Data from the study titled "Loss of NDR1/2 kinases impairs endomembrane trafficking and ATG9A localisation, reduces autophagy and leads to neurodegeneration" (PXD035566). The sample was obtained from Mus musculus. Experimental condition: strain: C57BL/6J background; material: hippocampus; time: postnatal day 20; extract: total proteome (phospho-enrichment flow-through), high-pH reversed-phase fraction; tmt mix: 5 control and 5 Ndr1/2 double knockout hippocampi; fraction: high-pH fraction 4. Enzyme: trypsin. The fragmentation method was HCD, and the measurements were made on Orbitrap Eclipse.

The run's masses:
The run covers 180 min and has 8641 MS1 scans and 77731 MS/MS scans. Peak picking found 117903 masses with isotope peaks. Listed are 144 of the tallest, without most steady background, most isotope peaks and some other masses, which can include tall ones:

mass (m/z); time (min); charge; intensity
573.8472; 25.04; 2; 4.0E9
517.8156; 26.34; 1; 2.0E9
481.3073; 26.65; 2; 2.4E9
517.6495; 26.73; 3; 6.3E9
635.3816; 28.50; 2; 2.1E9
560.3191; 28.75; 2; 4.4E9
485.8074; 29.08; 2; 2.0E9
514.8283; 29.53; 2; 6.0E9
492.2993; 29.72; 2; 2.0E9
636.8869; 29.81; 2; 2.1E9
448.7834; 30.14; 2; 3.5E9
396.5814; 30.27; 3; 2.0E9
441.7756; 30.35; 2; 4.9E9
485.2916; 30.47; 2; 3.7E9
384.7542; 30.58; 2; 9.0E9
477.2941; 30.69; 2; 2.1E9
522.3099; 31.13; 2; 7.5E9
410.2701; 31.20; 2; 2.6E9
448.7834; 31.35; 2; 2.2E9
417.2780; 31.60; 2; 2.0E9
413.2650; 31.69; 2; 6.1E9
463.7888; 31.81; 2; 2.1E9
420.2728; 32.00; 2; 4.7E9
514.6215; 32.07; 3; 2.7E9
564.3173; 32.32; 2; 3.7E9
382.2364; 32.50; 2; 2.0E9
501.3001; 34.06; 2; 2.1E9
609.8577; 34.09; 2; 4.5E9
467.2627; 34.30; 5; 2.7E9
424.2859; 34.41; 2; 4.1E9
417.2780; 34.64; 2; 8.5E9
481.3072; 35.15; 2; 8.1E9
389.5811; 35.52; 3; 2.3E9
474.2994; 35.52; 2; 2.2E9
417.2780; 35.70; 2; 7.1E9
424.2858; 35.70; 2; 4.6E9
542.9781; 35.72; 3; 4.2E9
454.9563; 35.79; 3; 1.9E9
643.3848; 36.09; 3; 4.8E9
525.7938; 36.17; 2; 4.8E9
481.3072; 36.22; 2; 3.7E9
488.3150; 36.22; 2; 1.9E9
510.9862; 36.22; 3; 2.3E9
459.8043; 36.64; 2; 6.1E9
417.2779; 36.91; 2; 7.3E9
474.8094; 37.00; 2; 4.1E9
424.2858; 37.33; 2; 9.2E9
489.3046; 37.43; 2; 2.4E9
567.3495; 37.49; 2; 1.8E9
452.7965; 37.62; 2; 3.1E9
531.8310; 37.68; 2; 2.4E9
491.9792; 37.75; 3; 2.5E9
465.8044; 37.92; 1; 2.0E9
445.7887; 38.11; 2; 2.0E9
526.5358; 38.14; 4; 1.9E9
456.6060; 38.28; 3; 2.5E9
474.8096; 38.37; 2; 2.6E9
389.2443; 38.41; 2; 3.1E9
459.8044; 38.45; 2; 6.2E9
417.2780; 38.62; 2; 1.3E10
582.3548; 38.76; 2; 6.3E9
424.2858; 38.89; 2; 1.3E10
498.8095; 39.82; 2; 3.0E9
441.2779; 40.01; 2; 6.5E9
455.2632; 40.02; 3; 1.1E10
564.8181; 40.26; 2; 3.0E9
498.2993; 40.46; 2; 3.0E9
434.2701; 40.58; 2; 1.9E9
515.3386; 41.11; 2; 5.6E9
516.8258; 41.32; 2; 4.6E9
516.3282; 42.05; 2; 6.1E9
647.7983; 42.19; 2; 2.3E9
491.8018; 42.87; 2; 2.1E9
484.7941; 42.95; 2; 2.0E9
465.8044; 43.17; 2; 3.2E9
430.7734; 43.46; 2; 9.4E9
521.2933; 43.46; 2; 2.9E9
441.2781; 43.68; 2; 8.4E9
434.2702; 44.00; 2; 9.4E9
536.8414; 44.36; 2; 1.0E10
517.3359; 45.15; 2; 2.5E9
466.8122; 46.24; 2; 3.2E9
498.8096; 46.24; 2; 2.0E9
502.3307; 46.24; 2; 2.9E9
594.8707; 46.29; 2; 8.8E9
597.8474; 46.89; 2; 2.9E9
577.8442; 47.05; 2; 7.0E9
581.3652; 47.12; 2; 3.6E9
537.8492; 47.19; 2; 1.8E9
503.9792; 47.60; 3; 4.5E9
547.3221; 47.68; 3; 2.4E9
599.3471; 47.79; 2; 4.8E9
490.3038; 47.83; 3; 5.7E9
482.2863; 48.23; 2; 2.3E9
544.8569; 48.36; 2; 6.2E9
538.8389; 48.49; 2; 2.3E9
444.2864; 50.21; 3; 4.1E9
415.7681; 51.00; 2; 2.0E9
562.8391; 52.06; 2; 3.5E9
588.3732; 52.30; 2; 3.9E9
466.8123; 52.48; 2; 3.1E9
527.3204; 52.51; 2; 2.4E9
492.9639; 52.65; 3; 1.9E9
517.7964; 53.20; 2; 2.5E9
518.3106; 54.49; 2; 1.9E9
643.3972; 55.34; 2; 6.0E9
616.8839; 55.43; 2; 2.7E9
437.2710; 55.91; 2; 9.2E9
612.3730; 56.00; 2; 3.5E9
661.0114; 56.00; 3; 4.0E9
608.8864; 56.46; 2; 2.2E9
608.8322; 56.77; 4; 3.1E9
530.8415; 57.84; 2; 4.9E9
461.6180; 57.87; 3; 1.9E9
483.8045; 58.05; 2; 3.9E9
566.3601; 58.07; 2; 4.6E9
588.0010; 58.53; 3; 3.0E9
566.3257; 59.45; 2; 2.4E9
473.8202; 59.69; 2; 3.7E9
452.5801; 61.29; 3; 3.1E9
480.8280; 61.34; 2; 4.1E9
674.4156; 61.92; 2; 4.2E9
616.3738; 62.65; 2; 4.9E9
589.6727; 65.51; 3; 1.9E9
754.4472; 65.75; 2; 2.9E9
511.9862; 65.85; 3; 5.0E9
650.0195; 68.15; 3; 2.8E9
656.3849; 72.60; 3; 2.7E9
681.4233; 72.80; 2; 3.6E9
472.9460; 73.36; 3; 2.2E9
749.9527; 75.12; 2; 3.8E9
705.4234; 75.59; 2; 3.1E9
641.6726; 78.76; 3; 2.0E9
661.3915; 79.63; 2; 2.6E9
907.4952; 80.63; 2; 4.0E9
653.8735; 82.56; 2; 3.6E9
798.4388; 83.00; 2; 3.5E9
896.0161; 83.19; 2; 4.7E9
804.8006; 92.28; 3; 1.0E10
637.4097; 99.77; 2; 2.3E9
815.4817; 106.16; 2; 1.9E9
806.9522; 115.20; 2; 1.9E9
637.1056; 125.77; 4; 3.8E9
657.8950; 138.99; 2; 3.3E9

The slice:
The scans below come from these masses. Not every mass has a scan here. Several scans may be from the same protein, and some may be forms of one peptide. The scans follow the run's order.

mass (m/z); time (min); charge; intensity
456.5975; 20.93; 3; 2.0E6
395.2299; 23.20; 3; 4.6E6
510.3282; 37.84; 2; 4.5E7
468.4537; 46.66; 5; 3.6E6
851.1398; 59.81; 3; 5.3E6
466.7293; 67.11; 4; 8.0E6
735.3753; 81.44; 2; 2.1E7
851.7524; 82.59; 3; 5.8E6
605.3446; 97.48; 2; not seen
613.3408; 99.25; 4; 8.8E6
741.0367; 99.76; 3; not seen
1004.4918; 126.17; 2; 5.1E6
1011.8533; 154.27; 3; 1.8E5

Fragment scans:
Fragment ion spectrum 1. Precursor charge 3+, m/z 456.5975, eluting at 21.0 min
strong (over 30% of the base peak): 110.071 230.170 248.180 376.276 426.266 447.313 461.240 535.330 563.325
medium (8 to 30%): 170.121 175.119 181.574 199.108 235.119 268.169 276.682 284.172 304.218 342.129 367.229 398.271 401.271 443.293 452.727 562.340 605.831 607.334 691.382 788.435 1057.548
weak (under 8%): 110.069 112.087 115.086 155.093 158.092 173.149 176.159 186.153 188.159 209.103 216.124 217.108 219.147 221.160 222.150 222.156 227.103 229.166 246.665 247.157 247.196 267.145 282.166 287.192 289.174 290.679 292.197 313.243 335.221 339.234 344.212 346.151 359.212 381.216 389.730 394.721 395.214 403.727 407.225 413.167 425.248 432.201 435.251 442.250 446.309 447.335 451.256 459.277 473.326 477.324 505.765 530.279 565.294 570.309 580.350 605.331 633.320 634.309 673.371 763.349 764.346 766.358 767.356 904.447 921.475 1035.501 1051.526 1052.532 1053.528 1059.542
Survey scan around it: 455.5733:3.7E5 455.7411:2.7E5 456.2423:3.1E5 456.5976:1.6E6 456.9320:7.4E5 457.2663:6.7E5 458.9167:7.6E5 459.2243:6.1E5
Matches:
  [TMT6plex]-GRHPEDAK[TMT6plex] | 99%
Protein: SH3 and multiple ankyrin repeat domains protein 1 (Shank1, D3YZU1)
Assigned peaks: imm H = 110.071, imm R-NH3 = 112.087, b2^2 = 222.150, intact tag = 230.170, b3-NH3^2 = 282.166, b1 = 287.192, b3^2 = 290.679, internal PED = 342.129, y1 = 376.276, y5^2 = 394.721, b5-NH3^2 = 395.214, b5^2 = 403.727, internal PEDA = 413.167, b2-NH3 = 426.266, b2 = 443.293, y2 = 447.313, b6-NH3^2 = 452.727, b6^2 = 461.240, y3 = 562.340, b3-NH3 = 563.325, b3 = 580.350, y4-H2O = 673.371, y4 = 691.382, y5 = 788.435, b6-NH3 = 904.447, b6 = 921.475

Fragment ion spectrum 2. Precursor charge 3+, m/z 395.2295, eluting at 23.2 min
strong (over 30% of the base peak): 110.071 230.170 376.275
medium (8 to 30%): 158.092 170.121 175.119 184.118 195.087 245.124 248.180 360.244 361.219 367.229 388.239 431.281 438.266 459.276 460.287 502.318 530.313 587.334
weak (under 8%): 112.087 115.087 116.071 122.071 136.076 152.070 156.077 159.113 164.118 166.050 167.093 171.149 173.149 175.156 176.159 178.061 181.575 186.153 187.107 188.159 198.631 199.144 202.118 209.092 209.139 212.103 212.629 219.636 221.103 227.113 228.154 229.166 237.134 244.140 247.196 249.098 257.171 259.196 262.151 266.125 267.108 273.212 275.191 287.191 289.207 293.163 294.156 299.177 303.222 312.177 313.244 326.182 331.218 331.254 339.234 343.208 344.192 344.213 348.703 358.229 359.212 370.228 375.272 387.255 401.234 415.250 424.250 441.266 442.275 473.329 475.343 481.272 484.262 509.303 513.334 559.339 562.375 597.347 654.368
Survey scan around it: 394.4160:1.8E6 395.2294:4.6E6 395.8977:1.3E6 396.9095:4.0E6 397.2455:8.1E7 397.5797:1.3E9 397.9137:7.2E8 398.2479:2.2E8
Matches:
  [TMT6plex]-GTAAGHVVSR | 99%
Protein: Protocadherin gamma-C3 (Pcdhgc3, Q91XX1)
Assigned peaks: imm H = 110.071, imm R-NH3 = 112.087, y1-NH3 = 158.092, internal VS-CO = 159.113, internal GH-CO = 167.093, internal VV-CO = 171.149, y1 = 175.119, internal VS = 187.107, internal GH = 195.087, internal VV = 199.144, internal HV-CO = 209.139, intact tag = 230.170, internal HV = 237.134, y2-H2O = 244.140, y2-NH3 = 245.124, a1 = 259.196, y2 = 262.151, internal AGH = 266.125, b1 = 287.191, internal GHV = 294.156, y5^2 = 299.177, y3-H2O = 343.208, y3-NH3 = 344.192, a2 = 360.244, y3 = 361.219, b2-H2O = 370.228, b2 = 388.239, a3 = 431.281, b3-H2O = 441.266, y4-H2O = 442.275, b3 = 459.276, y4 = 460.287, a4 = 502.318, b4 = 530.313, a5 = 559.339, b5 = 587.334, y5 = 597.347, y6 = 654.368

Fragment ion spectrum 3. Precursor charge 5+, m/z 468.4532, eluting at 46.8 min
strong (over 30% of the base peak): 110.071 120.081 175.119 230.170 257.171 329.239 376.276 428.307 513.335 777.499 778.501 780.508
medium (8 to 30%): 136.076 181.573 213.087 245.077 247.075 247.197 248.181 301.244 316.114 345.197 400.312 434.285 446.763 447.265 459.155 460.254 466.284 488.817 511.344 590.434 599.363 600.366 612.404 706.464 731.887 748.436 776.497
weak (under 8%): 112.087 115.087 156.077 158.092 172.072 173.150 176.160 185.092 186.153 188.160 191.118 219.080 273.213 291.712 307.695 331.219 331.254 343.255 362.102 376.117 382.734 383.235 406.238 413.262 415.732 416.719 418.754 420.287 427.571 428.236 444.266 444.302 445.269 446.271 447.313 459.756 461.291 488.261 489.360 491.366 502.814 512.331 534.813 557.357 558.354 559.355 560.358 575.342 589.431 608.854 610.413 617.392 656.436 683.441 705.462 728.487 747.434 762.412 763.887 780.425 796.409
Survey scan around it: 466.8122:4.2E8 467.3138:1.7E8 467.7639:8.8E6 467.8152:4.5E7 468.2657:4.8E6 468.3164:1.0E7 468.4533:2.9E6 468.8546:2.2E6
Matches:
  [TMT6plex]-VVM[Oxidation]VTRHPDMDEAVHK[TMT6plex] | 98%
Protein: SH3 and multiple ankyrin repeat domains protein 1 (Shank1, D3YZU1)
Assigned peaks: imm H = 110.071, imm R-NH3 = 112.087, intact tag = 230.170, y2^2 = 257.171, a1 = 301.244, internal DEA = 316.114, b1 = 329.239, internal DMD = 362.102, internal MDE = 376.117, y1 = 376.276, a2 = 400.312, b9^3 = 427.571, b2 = 428.307, internal PDMD = 459.155, b6^2 = 466.284, b3-CH4SO = 511.344, y2 = 513.335, b7^2 = 534.813, b3 = 575.342, b4-CH4SO = 610.413, y3 = 612.404, y4 = 683.441, b11^2 = 763.887

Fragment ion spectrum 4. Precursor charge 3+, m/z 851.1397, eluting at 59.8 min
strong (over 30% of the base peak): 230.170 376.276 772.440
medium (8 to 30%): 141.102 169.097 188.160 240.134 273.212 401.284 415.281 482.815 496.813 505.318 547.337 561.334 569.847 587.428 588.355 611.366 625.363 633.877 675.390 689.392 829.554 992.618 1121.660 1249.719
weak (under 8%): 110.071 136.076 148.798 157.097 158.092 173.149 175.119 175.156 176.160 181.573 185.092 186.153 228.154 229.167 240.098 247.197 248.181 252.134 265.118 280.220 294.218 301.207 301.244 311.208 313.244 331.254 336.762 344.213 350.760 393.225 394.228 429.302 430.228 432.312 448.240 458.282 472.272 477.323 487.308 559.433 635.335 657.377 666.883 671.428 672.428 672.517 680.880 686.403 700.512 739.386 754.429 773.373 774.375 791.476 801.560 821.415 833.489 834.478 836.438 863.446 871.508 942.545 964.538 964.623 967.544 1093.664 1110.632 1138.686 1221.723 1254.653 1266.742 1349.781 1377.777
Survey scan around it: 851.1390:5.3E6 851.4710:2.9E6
Matches:
  [TMT6plex]-K[TMT6plex]IEYEQQPAAVPSM[Oxidation]EK[TMT6plex] | 99%
Protein: SH3 and multiple ankyrin repeat domains protein 1 (Shank1, D3YZU1)
Assigned peaks: imm Y = 136.076, intact tag = 230.170, internal PAA = 240.134, b1^2 = 294.218, b2^2 = 350.760, y1 = 376.276, b3^2 = 415.281, y2-H2O = 487.308, b4^2 = 496.813, y2 = 505.318, a1 = 559.433, b5^2 = 561.334, b1 = 587.428, y3-CH4SO = 588.355, b6^2 = 625.363, a2 = 672.517, y4-CH4SO = 675.390, b7-NH3^2 = 680.880, b7^2 = 689.392, b2 = 700.512, y4 = 739.386, y5-CH4SO = 772.440, a3 = 801.560, b3 = 829.554, y5 = 836.438, y6-CH4SO = 871.508, y7-CH4SO = 942.545, a4 = 964.623, b4 = 992.618, a5 = 1093.664, y9-CH4SO = 1110.632, b5 = 1121.660, a6 = 1221.723, b6 = 1249.719, a7 = 1349.781, b7 = 1377.777

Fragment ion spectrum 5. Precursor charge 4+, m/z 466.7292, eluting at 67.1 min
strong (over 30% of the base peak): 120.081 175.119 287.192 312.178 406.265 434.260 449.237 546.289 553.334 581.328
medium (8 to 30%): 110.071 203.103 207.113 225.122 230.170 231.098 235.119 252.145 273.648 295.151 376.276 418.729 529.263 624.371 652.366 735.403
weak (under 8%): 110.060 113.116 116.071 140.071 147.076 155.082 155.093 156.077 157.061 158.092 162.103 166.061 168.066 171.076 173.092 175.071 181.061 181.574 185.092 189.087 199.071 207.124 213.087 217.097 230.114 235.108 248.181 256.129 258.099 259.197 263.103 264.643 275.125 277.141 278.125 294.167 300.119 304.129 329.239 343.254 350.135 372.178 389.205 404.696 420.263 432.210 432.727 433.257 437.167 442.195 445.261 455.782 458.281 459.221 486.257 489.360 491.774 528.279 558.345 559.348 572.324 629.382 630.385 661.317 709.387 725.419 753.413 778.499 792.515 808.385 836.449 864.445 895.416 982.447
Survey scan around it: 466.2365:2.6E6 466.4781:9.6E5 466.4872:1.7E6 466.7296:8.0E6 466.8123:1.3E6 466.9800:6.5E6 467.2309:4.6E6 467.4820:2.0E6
Matches:
  [TMT6plex]-GFFATESSFDPHHR | 99%
Protein: SH3 and multiple ankyrin repeat domains protein 1 (Shank1, D3YZU1)
Assigned peaks: imm H = 110.071, imm F = 120.081, internal SS-CO = 147.076, internal AT-H2O = 155.082, internal SS-H2O = 157.061, y1-NH3 = 158.092, internal AT = 173.092, internal SS = 175.071, y1 = 175.119, internal DP-CO = 185.092, internal TE-CO = 203.103, internal SF-CO = 207.113, internal PH-CO = 207.124, internal DP = 213.087, internal SF-H2O = 217.097, y3^2 = 225.122, intact tag = 230.170, internal TE = 231.098, internal SF = 235.108, internal PH = 235.119, a1 = 259.197, internal FD = 263.103, y4^2 = 273.648, internal HH = 275.125, b1 = 287.192, y2-H2O = 294.167, y2-NH3 = 295.151, y2 = 312.178, internal SFD = 350.135, internal PHH = 372.178, y6^2 = 404.696, a2 = 406.265, y3-NH3 = 432.210, b2 = 434.260, internal SSFD = 437.167, y3 = 449.237, y4-H2O = 528.279, y4-NH3 = 529.263, y4 = 546.289, a3 = 553.334, b3 = 581.328, a4 = 624.371, b4 = 652.366, y5 = 661.317, a5 = 725.419, b5-H2O = 735.403, b5 = 753.413, y6 = 808.385, b6-H2O = 864.445, y7 = 895.416, y8 = 982.447

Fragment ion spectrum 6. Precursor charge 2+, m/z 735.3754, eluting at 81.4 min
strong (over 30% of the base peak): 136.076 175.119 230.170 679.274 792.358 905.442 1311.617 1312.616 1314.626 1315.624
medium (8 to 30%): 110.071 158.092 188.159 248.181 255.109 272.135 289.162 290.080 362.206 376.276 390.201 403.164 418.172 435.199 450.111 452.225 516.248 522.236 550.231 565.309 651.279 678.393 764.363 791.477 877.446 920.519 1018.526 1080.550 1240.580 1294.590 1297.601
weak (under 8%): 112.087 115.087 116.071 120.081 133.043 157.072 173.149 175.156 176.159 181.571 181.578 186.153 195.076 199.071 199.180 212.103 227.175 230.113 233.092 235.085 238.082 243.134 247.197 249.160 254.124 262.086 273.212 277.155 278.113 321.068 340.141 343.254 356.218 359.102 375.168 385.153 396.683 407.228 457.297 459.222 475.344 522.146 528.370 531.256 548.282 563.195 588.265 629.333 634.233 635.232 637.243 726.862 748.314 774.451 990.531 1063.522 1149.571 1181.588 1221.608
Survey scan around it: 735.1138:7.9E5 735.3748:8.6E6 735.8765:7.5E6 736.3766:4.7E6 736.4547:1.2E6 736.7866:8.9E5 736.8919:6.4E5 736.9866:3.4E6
Matches:
  [TMT6plex]-C[Carbamidomethyl]C[Carbamidomethyl]ELLLYNR | 99%
Protein: SH3 and multiple ankyrin repeat domains protein 1 (Shank1, D3YZU1)
Assigned peaks: imm R-NH3 = 112.087, imm C(cam) = 133.043, imm Y = 136.076, y1-NH3 = 158.092, y1 = 175.119, internal LL-CO = 199.180, internal LL = 227.175, intact tag = 230.170, internal EL = 243.134, internal LY-CO = 249.160, internal C[Carbamidomethyl]E-CO = 262.086, y2-NH3 = 272.135, internal LY = 277.155, internal YN = 278.113, y2 = 289.162, internal C[Carbamidomethyl]E = 290.080, internal ELL = 356.218, a1 = 362.206, internal C[Carbamidomethyl]EL-H2O = 385.153, b1 = 390.201, internal C[Carbamidomethyl]EL = 403.164, y3-NH3 = 435.199, y3 = 452.225, internal C[Carbamidomethyl]ELL = 516.248, a2 = 522.236, y4-NH3 = 548.282, b2 = 550.231, y4 = 565.309, a3 = 651.279, y5 = 678.393, b3 = 679.274, precursor-NH3^2 = 726.862, a4 = 764.363, y6-NH3 = 774.451, y6 = 791.477, b4 = 792.358, a5 = 877.446, b5 = 905.442, y7 = 920.519, a6 = 990.531, b6 = 1018.526, y8-NH3 = 1063.522, y8 = 1080.550, b7 = 1181.588

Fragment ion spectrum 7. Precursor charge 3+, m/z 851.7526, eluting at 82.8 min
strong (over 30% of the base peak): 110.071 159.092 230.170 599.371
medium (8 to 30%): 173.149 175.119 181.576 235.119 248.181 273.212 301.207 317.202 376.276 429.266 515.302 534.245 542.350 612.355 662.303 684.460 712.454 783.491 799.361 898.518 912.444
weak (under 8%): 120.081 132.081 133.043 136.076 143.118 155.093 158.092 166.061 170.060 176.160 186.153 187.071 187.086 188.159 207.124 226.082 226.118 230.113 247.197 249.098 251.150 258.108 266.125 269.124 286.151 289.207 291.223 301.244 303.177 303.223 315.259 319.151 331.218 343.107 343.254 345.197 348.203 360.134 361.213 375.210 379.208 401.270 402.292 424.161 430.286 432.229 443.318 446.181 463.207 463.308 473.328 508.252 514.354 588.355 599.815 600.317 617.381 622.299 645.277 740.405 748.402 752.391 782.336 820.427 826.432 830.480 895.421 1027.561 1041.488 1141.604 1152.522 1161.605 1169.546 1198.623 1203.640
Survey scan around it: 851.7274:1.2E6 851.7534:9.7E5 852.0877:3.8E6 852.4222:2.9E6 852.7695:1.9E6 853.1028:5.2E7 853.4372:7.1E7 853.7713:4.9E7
Matches:
  [TMT6plex]-AQLGIADENGWQEIHQAC[Carbamidomethyl]QR | 99%
Protein: SH3 and multiple ankyrin repeat domains protein 1 (Shank1, D3YZU1)
Assigned peaks: imm H = 110.071, imm C(cam) = 133.043, y1-NH3 = 158.092, imm W = 159.092, y1 = 175.119, internal AD = 187.071, internal QE-CO = 230.113, intact tag = 230.170, internal IH = 251.150, internal QE = 258.108, internal HQ = 266.125, a1 = 273.212, y2-NH3 = 286.151, b1 = 301.207, y2 = 303.177, internal QAC[Carbamidomethyl] = 360.134, internal IHQ = 379.208, a2 = 401.270, b2 = 429.266, y3-NH3 = 446.181, y3 = 463.207, internal QEIH = 508.252, a3 = 514.354, y4 = 534.245, b3 = 542.350, b4 = 599.371, y5-NH3 = 645.277, y5 = 662.303, a5 = 684.460, b5 = 712.454, y6-NH3 = 782.336, b6 = 783.491, y6 = 799.361, y7-NH3 = 895.421, b7 = 898.518, y7 = 912.444, b8 = 1027.561, y8 = 1041.488, b9 = 1141.604, y9-NH3 = 1152.522, y9 = 1169.546, b10 = 1198.623
Probably mixed in: [TMT6plex]-SLTGIEYK[TMT6plex]PVSATGAEDK[TMT6plex] [z=3] - y1 = 376.276, b2 = 430.286, b4 = 588.355, y5 = 748.402, b6 = 830.480, y10 = 1203.640

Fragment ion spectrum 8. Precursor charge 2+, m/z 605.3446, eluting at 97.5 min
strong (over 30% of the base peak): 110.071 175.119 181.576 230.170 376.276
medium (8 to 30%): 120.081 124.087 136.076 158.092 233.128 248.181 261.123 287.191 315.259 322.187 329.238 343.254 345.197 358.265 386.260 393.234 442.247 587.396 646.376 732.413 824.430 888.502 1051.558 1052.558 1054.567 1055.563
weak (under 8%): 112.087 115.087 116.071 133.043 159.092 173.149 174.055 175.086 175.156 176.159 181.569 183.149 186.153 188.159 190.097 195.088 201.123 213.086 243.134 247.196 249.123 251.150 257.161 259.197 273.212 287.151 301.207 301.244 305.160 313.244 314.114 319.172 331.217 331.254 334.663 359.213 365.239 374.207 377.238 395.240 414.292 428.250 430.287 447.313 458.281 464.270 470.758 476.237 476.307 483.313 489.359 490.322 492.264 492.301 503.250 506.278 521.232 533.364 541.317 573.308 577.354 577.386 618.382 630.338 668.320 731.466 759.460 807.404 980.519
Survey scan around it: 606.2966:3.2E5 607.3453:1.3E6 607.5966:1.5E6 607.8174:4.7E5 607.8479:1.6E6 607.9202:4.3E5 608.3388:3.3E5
Matches:
  [TMT6plex]-GVPYLEFR | 99%
Protein: SH3 and multiple ankyrin repeat domains protein 1 (Shank1, D3YZU1)
Assigned peaks: imm R-NH3 = 112.087, imm F = 120.081, imm Y = 136.076, y1-NH3 = 158.092, y1 = 175.119, intact tag = 230.170, a1 = 259.197, b1 = 287.191, y2-NH3 = 305.160, y2 = 322.187, a2 = 358.265, internal PYL = 374.207, b2 = 386.260, b3 = 483.313, internal PYLE = 503.250, a4 = 618.382, b4 = 646.376, a5 = 731.466, b5 = 759.460, y6-NH3 = 807.404, y6 = 824.430, b6 = 888.502

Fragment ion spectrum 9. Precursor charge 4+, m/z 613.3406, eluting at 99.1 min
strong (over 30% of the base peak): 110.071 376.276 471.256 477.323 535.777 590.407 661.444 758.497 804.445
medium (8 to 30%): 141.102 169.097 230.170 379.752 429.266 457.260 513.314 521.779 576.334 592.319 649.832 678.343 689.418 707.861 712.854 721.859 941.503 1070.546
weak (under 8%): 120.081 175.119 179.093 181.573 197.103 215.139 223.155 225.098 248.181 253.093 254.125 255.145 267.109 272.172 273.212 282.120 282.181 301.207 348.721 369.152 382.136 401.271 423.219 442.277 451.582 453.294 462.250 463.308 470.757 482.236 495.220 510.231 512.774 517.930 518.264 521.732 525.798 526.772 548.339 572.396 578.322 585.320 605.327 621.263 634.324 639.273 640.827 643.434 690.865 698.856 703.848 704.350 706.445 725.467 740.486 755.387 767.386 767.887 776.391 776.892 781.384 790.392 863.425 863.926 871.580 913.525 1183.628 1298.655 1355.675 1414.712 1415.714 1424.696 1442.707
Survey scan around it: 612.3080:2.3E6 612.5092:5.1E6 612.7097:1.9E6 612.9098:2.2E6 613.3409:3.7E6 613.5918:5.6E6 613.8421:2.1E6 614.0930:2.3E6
Matches:
  [TMT6plex]-AQFLDHEIDGSHLPALTK[TMT6plex] | 99%
Protein: SH3 and multiple ankyrin repeat domains protein 1 (Shank1, D3YZU1)
Assigned peaks: imm H = 110.071, imm F = 120.081, internal PA-CO = 141.102, internal PA = 169.097, internal SH-CO = 197.103, internal LT = 215.139, internal SH = 225.098, intact tag = 230.170, internal DH = 253.093, internal HE = 267.109, a1 = 273.212, internal GSH = 282.120, internal LPA = 282.181, b1 = 301.207, y1 = 376.276, y5^2 = 379.752, internal DHE = 382.136, a2 = 401.271, b2 = 429.266, b6-H2O^2 = 462.250, b6^2 = 471.256, y2 = 477.323, internal LDHE = 495.220, b7-H2O^2 = 526.772, b7^2 = 535.777, y8^2 = 548.339, y3-H2O = 572.396, b3 = 576.334, y3 = 590.407, b8^2 = 592.319, b9-H2O^2 = 640.827, y4-H2O = 643.434, b9^2 = 649.832, y4 = 661.444, b10^2 = 678.343, b4 = 689.418, b11-H2O^2 = 712.854, b11^2 = 721.859, y5-H2O = 740.486, y5 = 758.497, b12-H2O^2 = 781.384, b12^2 = 790.392, b5 = 804.445, y6 = 871.580, b6 = 941.503, b7 = 1070.546, b8 = 1183.628, b9 = 1298.655, b10 = 1355.675, a11 = 1414.712, a11+i = 1415.714, b11-H2O = 1424.696, b11 = 1442.707

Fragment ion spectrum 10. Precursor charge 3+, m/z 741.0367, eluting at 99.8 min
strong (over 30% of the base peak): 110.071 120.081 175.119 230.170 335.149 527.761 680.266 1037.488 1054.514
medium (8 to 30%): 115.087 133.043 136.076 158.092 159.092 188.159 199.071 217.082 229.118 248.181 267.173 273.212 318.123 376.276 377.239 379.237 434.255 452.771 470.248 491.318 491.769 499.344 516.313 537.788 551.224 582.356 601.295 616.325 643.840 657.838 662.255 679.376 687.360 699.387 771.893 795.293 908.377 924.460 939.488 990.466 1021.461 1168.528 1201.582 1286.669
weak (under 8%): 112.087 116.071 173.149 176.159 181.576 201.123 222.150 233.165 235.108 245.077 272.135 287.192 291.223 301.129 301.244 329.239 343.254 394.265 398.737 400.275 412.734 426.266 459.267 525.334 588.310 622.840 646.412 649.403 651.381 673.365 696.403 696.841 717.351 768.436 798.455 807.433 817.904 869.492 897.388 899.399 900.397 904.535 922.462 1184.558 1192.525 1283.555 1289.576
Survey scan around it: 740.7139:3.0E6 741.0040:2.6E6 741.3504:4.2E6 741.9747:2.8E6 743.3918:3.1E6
Matches:
  [TMT6plex]-GRVGWFPSDC[Carbamidomethyl]LEEVANR | 99%
Protein: SH3 and multiple ankyrin repeat domains protein 1 (Shank1, D3YZU1)
Assigned peaks: imm R-NH3 = 112.087, imm F = 120.081, imm C(cam) = 133.043, y1-NH3 = 158.092, imm W = 159.092, y1 = 175.119, b2^2 = 222.150, intact tag = 230.170, y2-NH3 = 272.135, b1 = 287.192, b2-NH3 = 426.266, y4 = 459.267, b3-NH3 = 525.334, b4-NH3 = 582.356, y5 = 588.310, b9^2 = 616.325, y6 = 717.351, b5-NH3 = 768.436, y8 = 990.466, y10 = 1192.525, y11 = 1289.576
Probably mixed in: [TMT6plex]-FRYQDDFLLDESEC[Carbamidomethyl]R [z=3] - y2 = 335.149, y4 = 551.224, y5 = 680.266, b3 = 696.403, y6 = 795.293, y7 = 908.377, b5 = 939.488, y8 = 1021.461, b6 = 1054.514, y9 = 1168.528, b7 = 1201.582, y10 = 1283.555

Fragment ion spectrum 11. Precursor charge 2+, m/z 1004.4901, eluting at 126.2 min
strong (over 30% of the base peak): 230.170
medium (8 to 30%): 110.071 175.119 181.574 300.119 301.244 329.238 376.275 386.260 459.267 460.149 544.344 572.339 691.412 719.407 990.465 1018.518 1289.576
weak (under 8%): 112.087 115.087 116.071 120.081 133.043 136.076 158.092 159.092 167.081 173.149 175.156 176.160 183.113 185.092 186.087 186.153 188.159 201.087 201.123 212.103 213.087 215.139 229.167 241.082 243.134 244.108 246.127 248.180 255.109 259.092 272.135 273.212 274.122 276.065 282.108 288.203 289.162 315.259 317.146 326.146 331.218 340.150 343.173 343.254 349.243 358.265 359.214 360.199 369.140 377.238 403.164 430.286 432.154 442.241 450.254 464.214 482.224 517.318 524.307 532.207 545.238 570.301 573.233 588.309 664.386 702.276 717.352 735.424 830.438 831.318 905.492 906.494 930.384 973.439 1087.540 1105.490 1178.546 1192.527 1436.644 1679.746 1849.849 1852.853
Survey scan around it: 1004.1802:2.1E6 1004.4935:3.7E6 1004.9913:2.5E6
Against scan 10, this peptide measures about 213.12 Da lighter. Shared peaks include that scan's y1, y4, y5, y6, y8, y10 and y11.
Matches:
  [TMT6plex]-VGWFPSDC[Carbamidomethyl]LEEVANR | 99%
Protein: SH3 and multiple ankyrin repeat domains protein 1 (Shank1, D3YZU1)
Assigned peaks: imm R-NH3 = 112.087, imm F = 120.081, imm C(cam) = 133.043, y1-NH3 = 158.092, imm W = 159.092, internal PS-H2O = 167.081, y1 = 175.119, internal PS = 185.092, internal AN = 186.087, internal LE-CO = 215.139, intact tag = 230.170, internal EE-H2O = 241.082, internal LE = 243.134, internal GW = 244.108, internal C[Carbamidomethyl]L-CO = 246.127, internal EE = 259.092, y2-NH3 = 272.135, internal C[Carbamidomethyl]L = 274.122, internal DC[Carbamidomethyl] = 276.065, internal PSD-H2O = 282.108, y2 = 289.162, internal PSD = 300.119, a1 = 301.244, b1 = 329.238, y3-NH3 = 343.173, a2 = 358.265, y3 = 360.199, b2 = 386.260, internal C[Carbamidomethyl]LE = 403.164, y4-NH3 = 442.241, y4 = 459.267, internal PSDC[Carbamidomethyl] = 460.149, internal C[Carbamidomethyl]LEE = 532.207, a3 = 544.344, y5-H2O = 570.301, b3 = 572.339, internal PSDC[Carbamidomethyl]L = 573.233, y5 = 588.309, a4 = 691.412, internal PSDC[Carbamidomethyl]LE = 702.276, y6 = 717.352, b4 = 719.407, y7 = 830.438, y8-NH3 = 973.439, y8 = 990.465, b7 = 1018.518, y9 = 1105.490, b8 = 1178.546, y10 = 1192.527, y11 = 1289.576, y12 = 1436.644, y14 = 1679.746

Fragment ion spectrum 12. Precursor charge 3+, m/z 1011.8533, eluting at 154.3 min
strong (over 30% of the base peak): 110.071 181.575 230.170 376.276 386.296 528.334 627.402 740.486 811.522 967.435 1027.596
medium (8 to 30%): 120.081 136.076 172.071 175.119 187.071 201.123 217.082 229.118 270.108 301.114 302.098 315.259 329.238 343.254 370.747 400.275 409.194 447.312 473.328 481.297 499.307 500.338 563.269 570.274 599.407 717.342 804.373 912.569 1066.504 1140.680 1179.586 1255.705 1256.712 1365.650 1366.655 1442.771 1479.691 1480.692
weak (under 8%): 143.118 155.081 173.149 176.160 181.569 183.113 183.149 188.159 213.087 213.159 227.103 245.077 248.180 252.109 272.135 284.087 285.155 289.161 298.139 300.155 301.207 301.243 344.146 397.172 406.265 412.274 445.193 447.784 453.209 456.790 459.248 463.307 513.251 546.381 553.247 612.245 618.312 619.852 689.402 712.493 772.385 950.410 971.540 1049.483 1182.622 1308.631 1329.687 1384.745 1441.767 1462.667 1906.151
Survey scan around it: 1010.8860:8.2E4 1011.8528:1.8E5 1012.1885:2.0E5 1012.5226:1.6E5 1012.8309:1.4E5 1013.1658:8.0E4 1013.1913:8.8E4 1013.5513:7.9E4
Matches:
  [TMT6plex]-VAQVLATDLDEGLNGEIVYSFGSHNR | 99%
Protein: Protocadherin gamma-C3 (Pcdhgc3, Q91XX1)
Assigned peaks: imm H = 110.071, imm F = 120.081, imm Y = 136.076, internal NG = 172.071, y1 = 175.119, internal EG = 187.071, internal DL-CO = 201.123, internal VL = 213.159, internal TD = 217.082, internal DL = 229.118, intact tag = 230.170, internal DE = 245.077, internal HN = 252.109, y2-NH3 = 272.135, internal DEG-H2O = 284.087, internal GLN = 285.155, y2 = 289.161, internal EGL = 300.155, internal NGE = 301.114, a1 = 301.243, internal DEG = 302.098, b1 = 329.238, internal DLD = 344.146, b2 = 400.275, y3-NH3 = 409.194, internal TDLD = 445.193, a3 = 500.338, y4 = 513.251, b3 = 528.334, y5-NH3 = 553.247, y5 = 570.274, a4 = 599.407, b4 = 627.402, a5 = 712.493, y6 = 717.342, b5 = 740.486, y7 = 804.373, b6 = 811.522, b7 = 912.569, y8-NH3 = 950.410, y8 = 967.435, b8 = 1027.596, y9-NH3 = 1049.483, y9 = 1066.504, b9 = 1140.680, y10 = 1179.586, b10 = 1255.705, b10+i = 1256.712, y11 = 1308.631, y12 = 1365.650, y12+i = 1366.655, b11 = 1384.745, b12 = 1441.767, b12+i = 1442.771, y13-NH3 = 1462.667, y13 = 1479.691, y13+i = 1480.692

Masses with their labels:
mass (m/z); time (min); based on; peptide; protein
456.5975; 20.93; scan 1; [TMT6plex]-GRHPEDAK[TMT6plex]; Shank1
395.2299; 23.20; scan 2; [TMT6plex]-GTAAGHVVSR; Pcdhgc3
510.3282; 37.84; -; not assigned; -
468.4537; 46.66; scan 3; [TMT6plex]-VVM[Oxidation]VTRHPDMDEAVHK[TMT6plex]; Shank1
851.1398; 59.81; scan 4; [TMT6plex]-K[TMT6plex]IEYEQQPAAVPSM[Oxidation]EK[TMT6plex]; Shank1
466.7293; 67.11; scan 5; [TMT6plex]-GFFATESSFDPHHR; Shank1
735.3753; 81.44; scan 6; [TMT6plex]-C[Carbamidomethyl]C[Carbamidomethyl]ELLLYNR; Shank1
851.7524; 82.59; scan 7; [TMT6plex]-AQLGIADENGWQEIHQAC[Carbamidomethyl]QR; Shank1
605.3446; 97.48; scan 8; [TMT6plex]-GVPYLEFR; Shank1
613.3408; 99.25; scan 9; [TMT6plex]-AQFLDHEIDGSHLPALTK[TMT6plex]; Shank1
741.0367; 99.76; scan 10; [TMT6plex]-GRVGWFPSDC[Carbamidomethyl]LEEVANR; Shank1
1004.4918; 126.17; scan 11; [TMT6plex]-VGWFPSDC[Carbamidomethyl]LEEVANR; Shank1
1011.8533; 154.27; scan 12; [TMT6plex]-VAQVLATDLDEGLNGEIVYSFGSHNR; Pcdhgc3

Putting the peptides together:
- Scans 1, 3, 4, 5, 6, 7, 8, 9, 10 and 11: 10 peptides of SH3 and multiple ankyrin repeat domains protein 1 (Shank1, D3YZU1). These scans cover residues 148-155, 296-324, 503-510, 598-614, 753-768, 803-818, 862-875 and 2123-2140 of its 2167 residues.
- Scans 2 and 12: 2 peptides of Protocadherin gamma-C3 (Pcdhgc3, Q91XX1). These scans cover residues 263-288 and 583-592 of its 934 residues.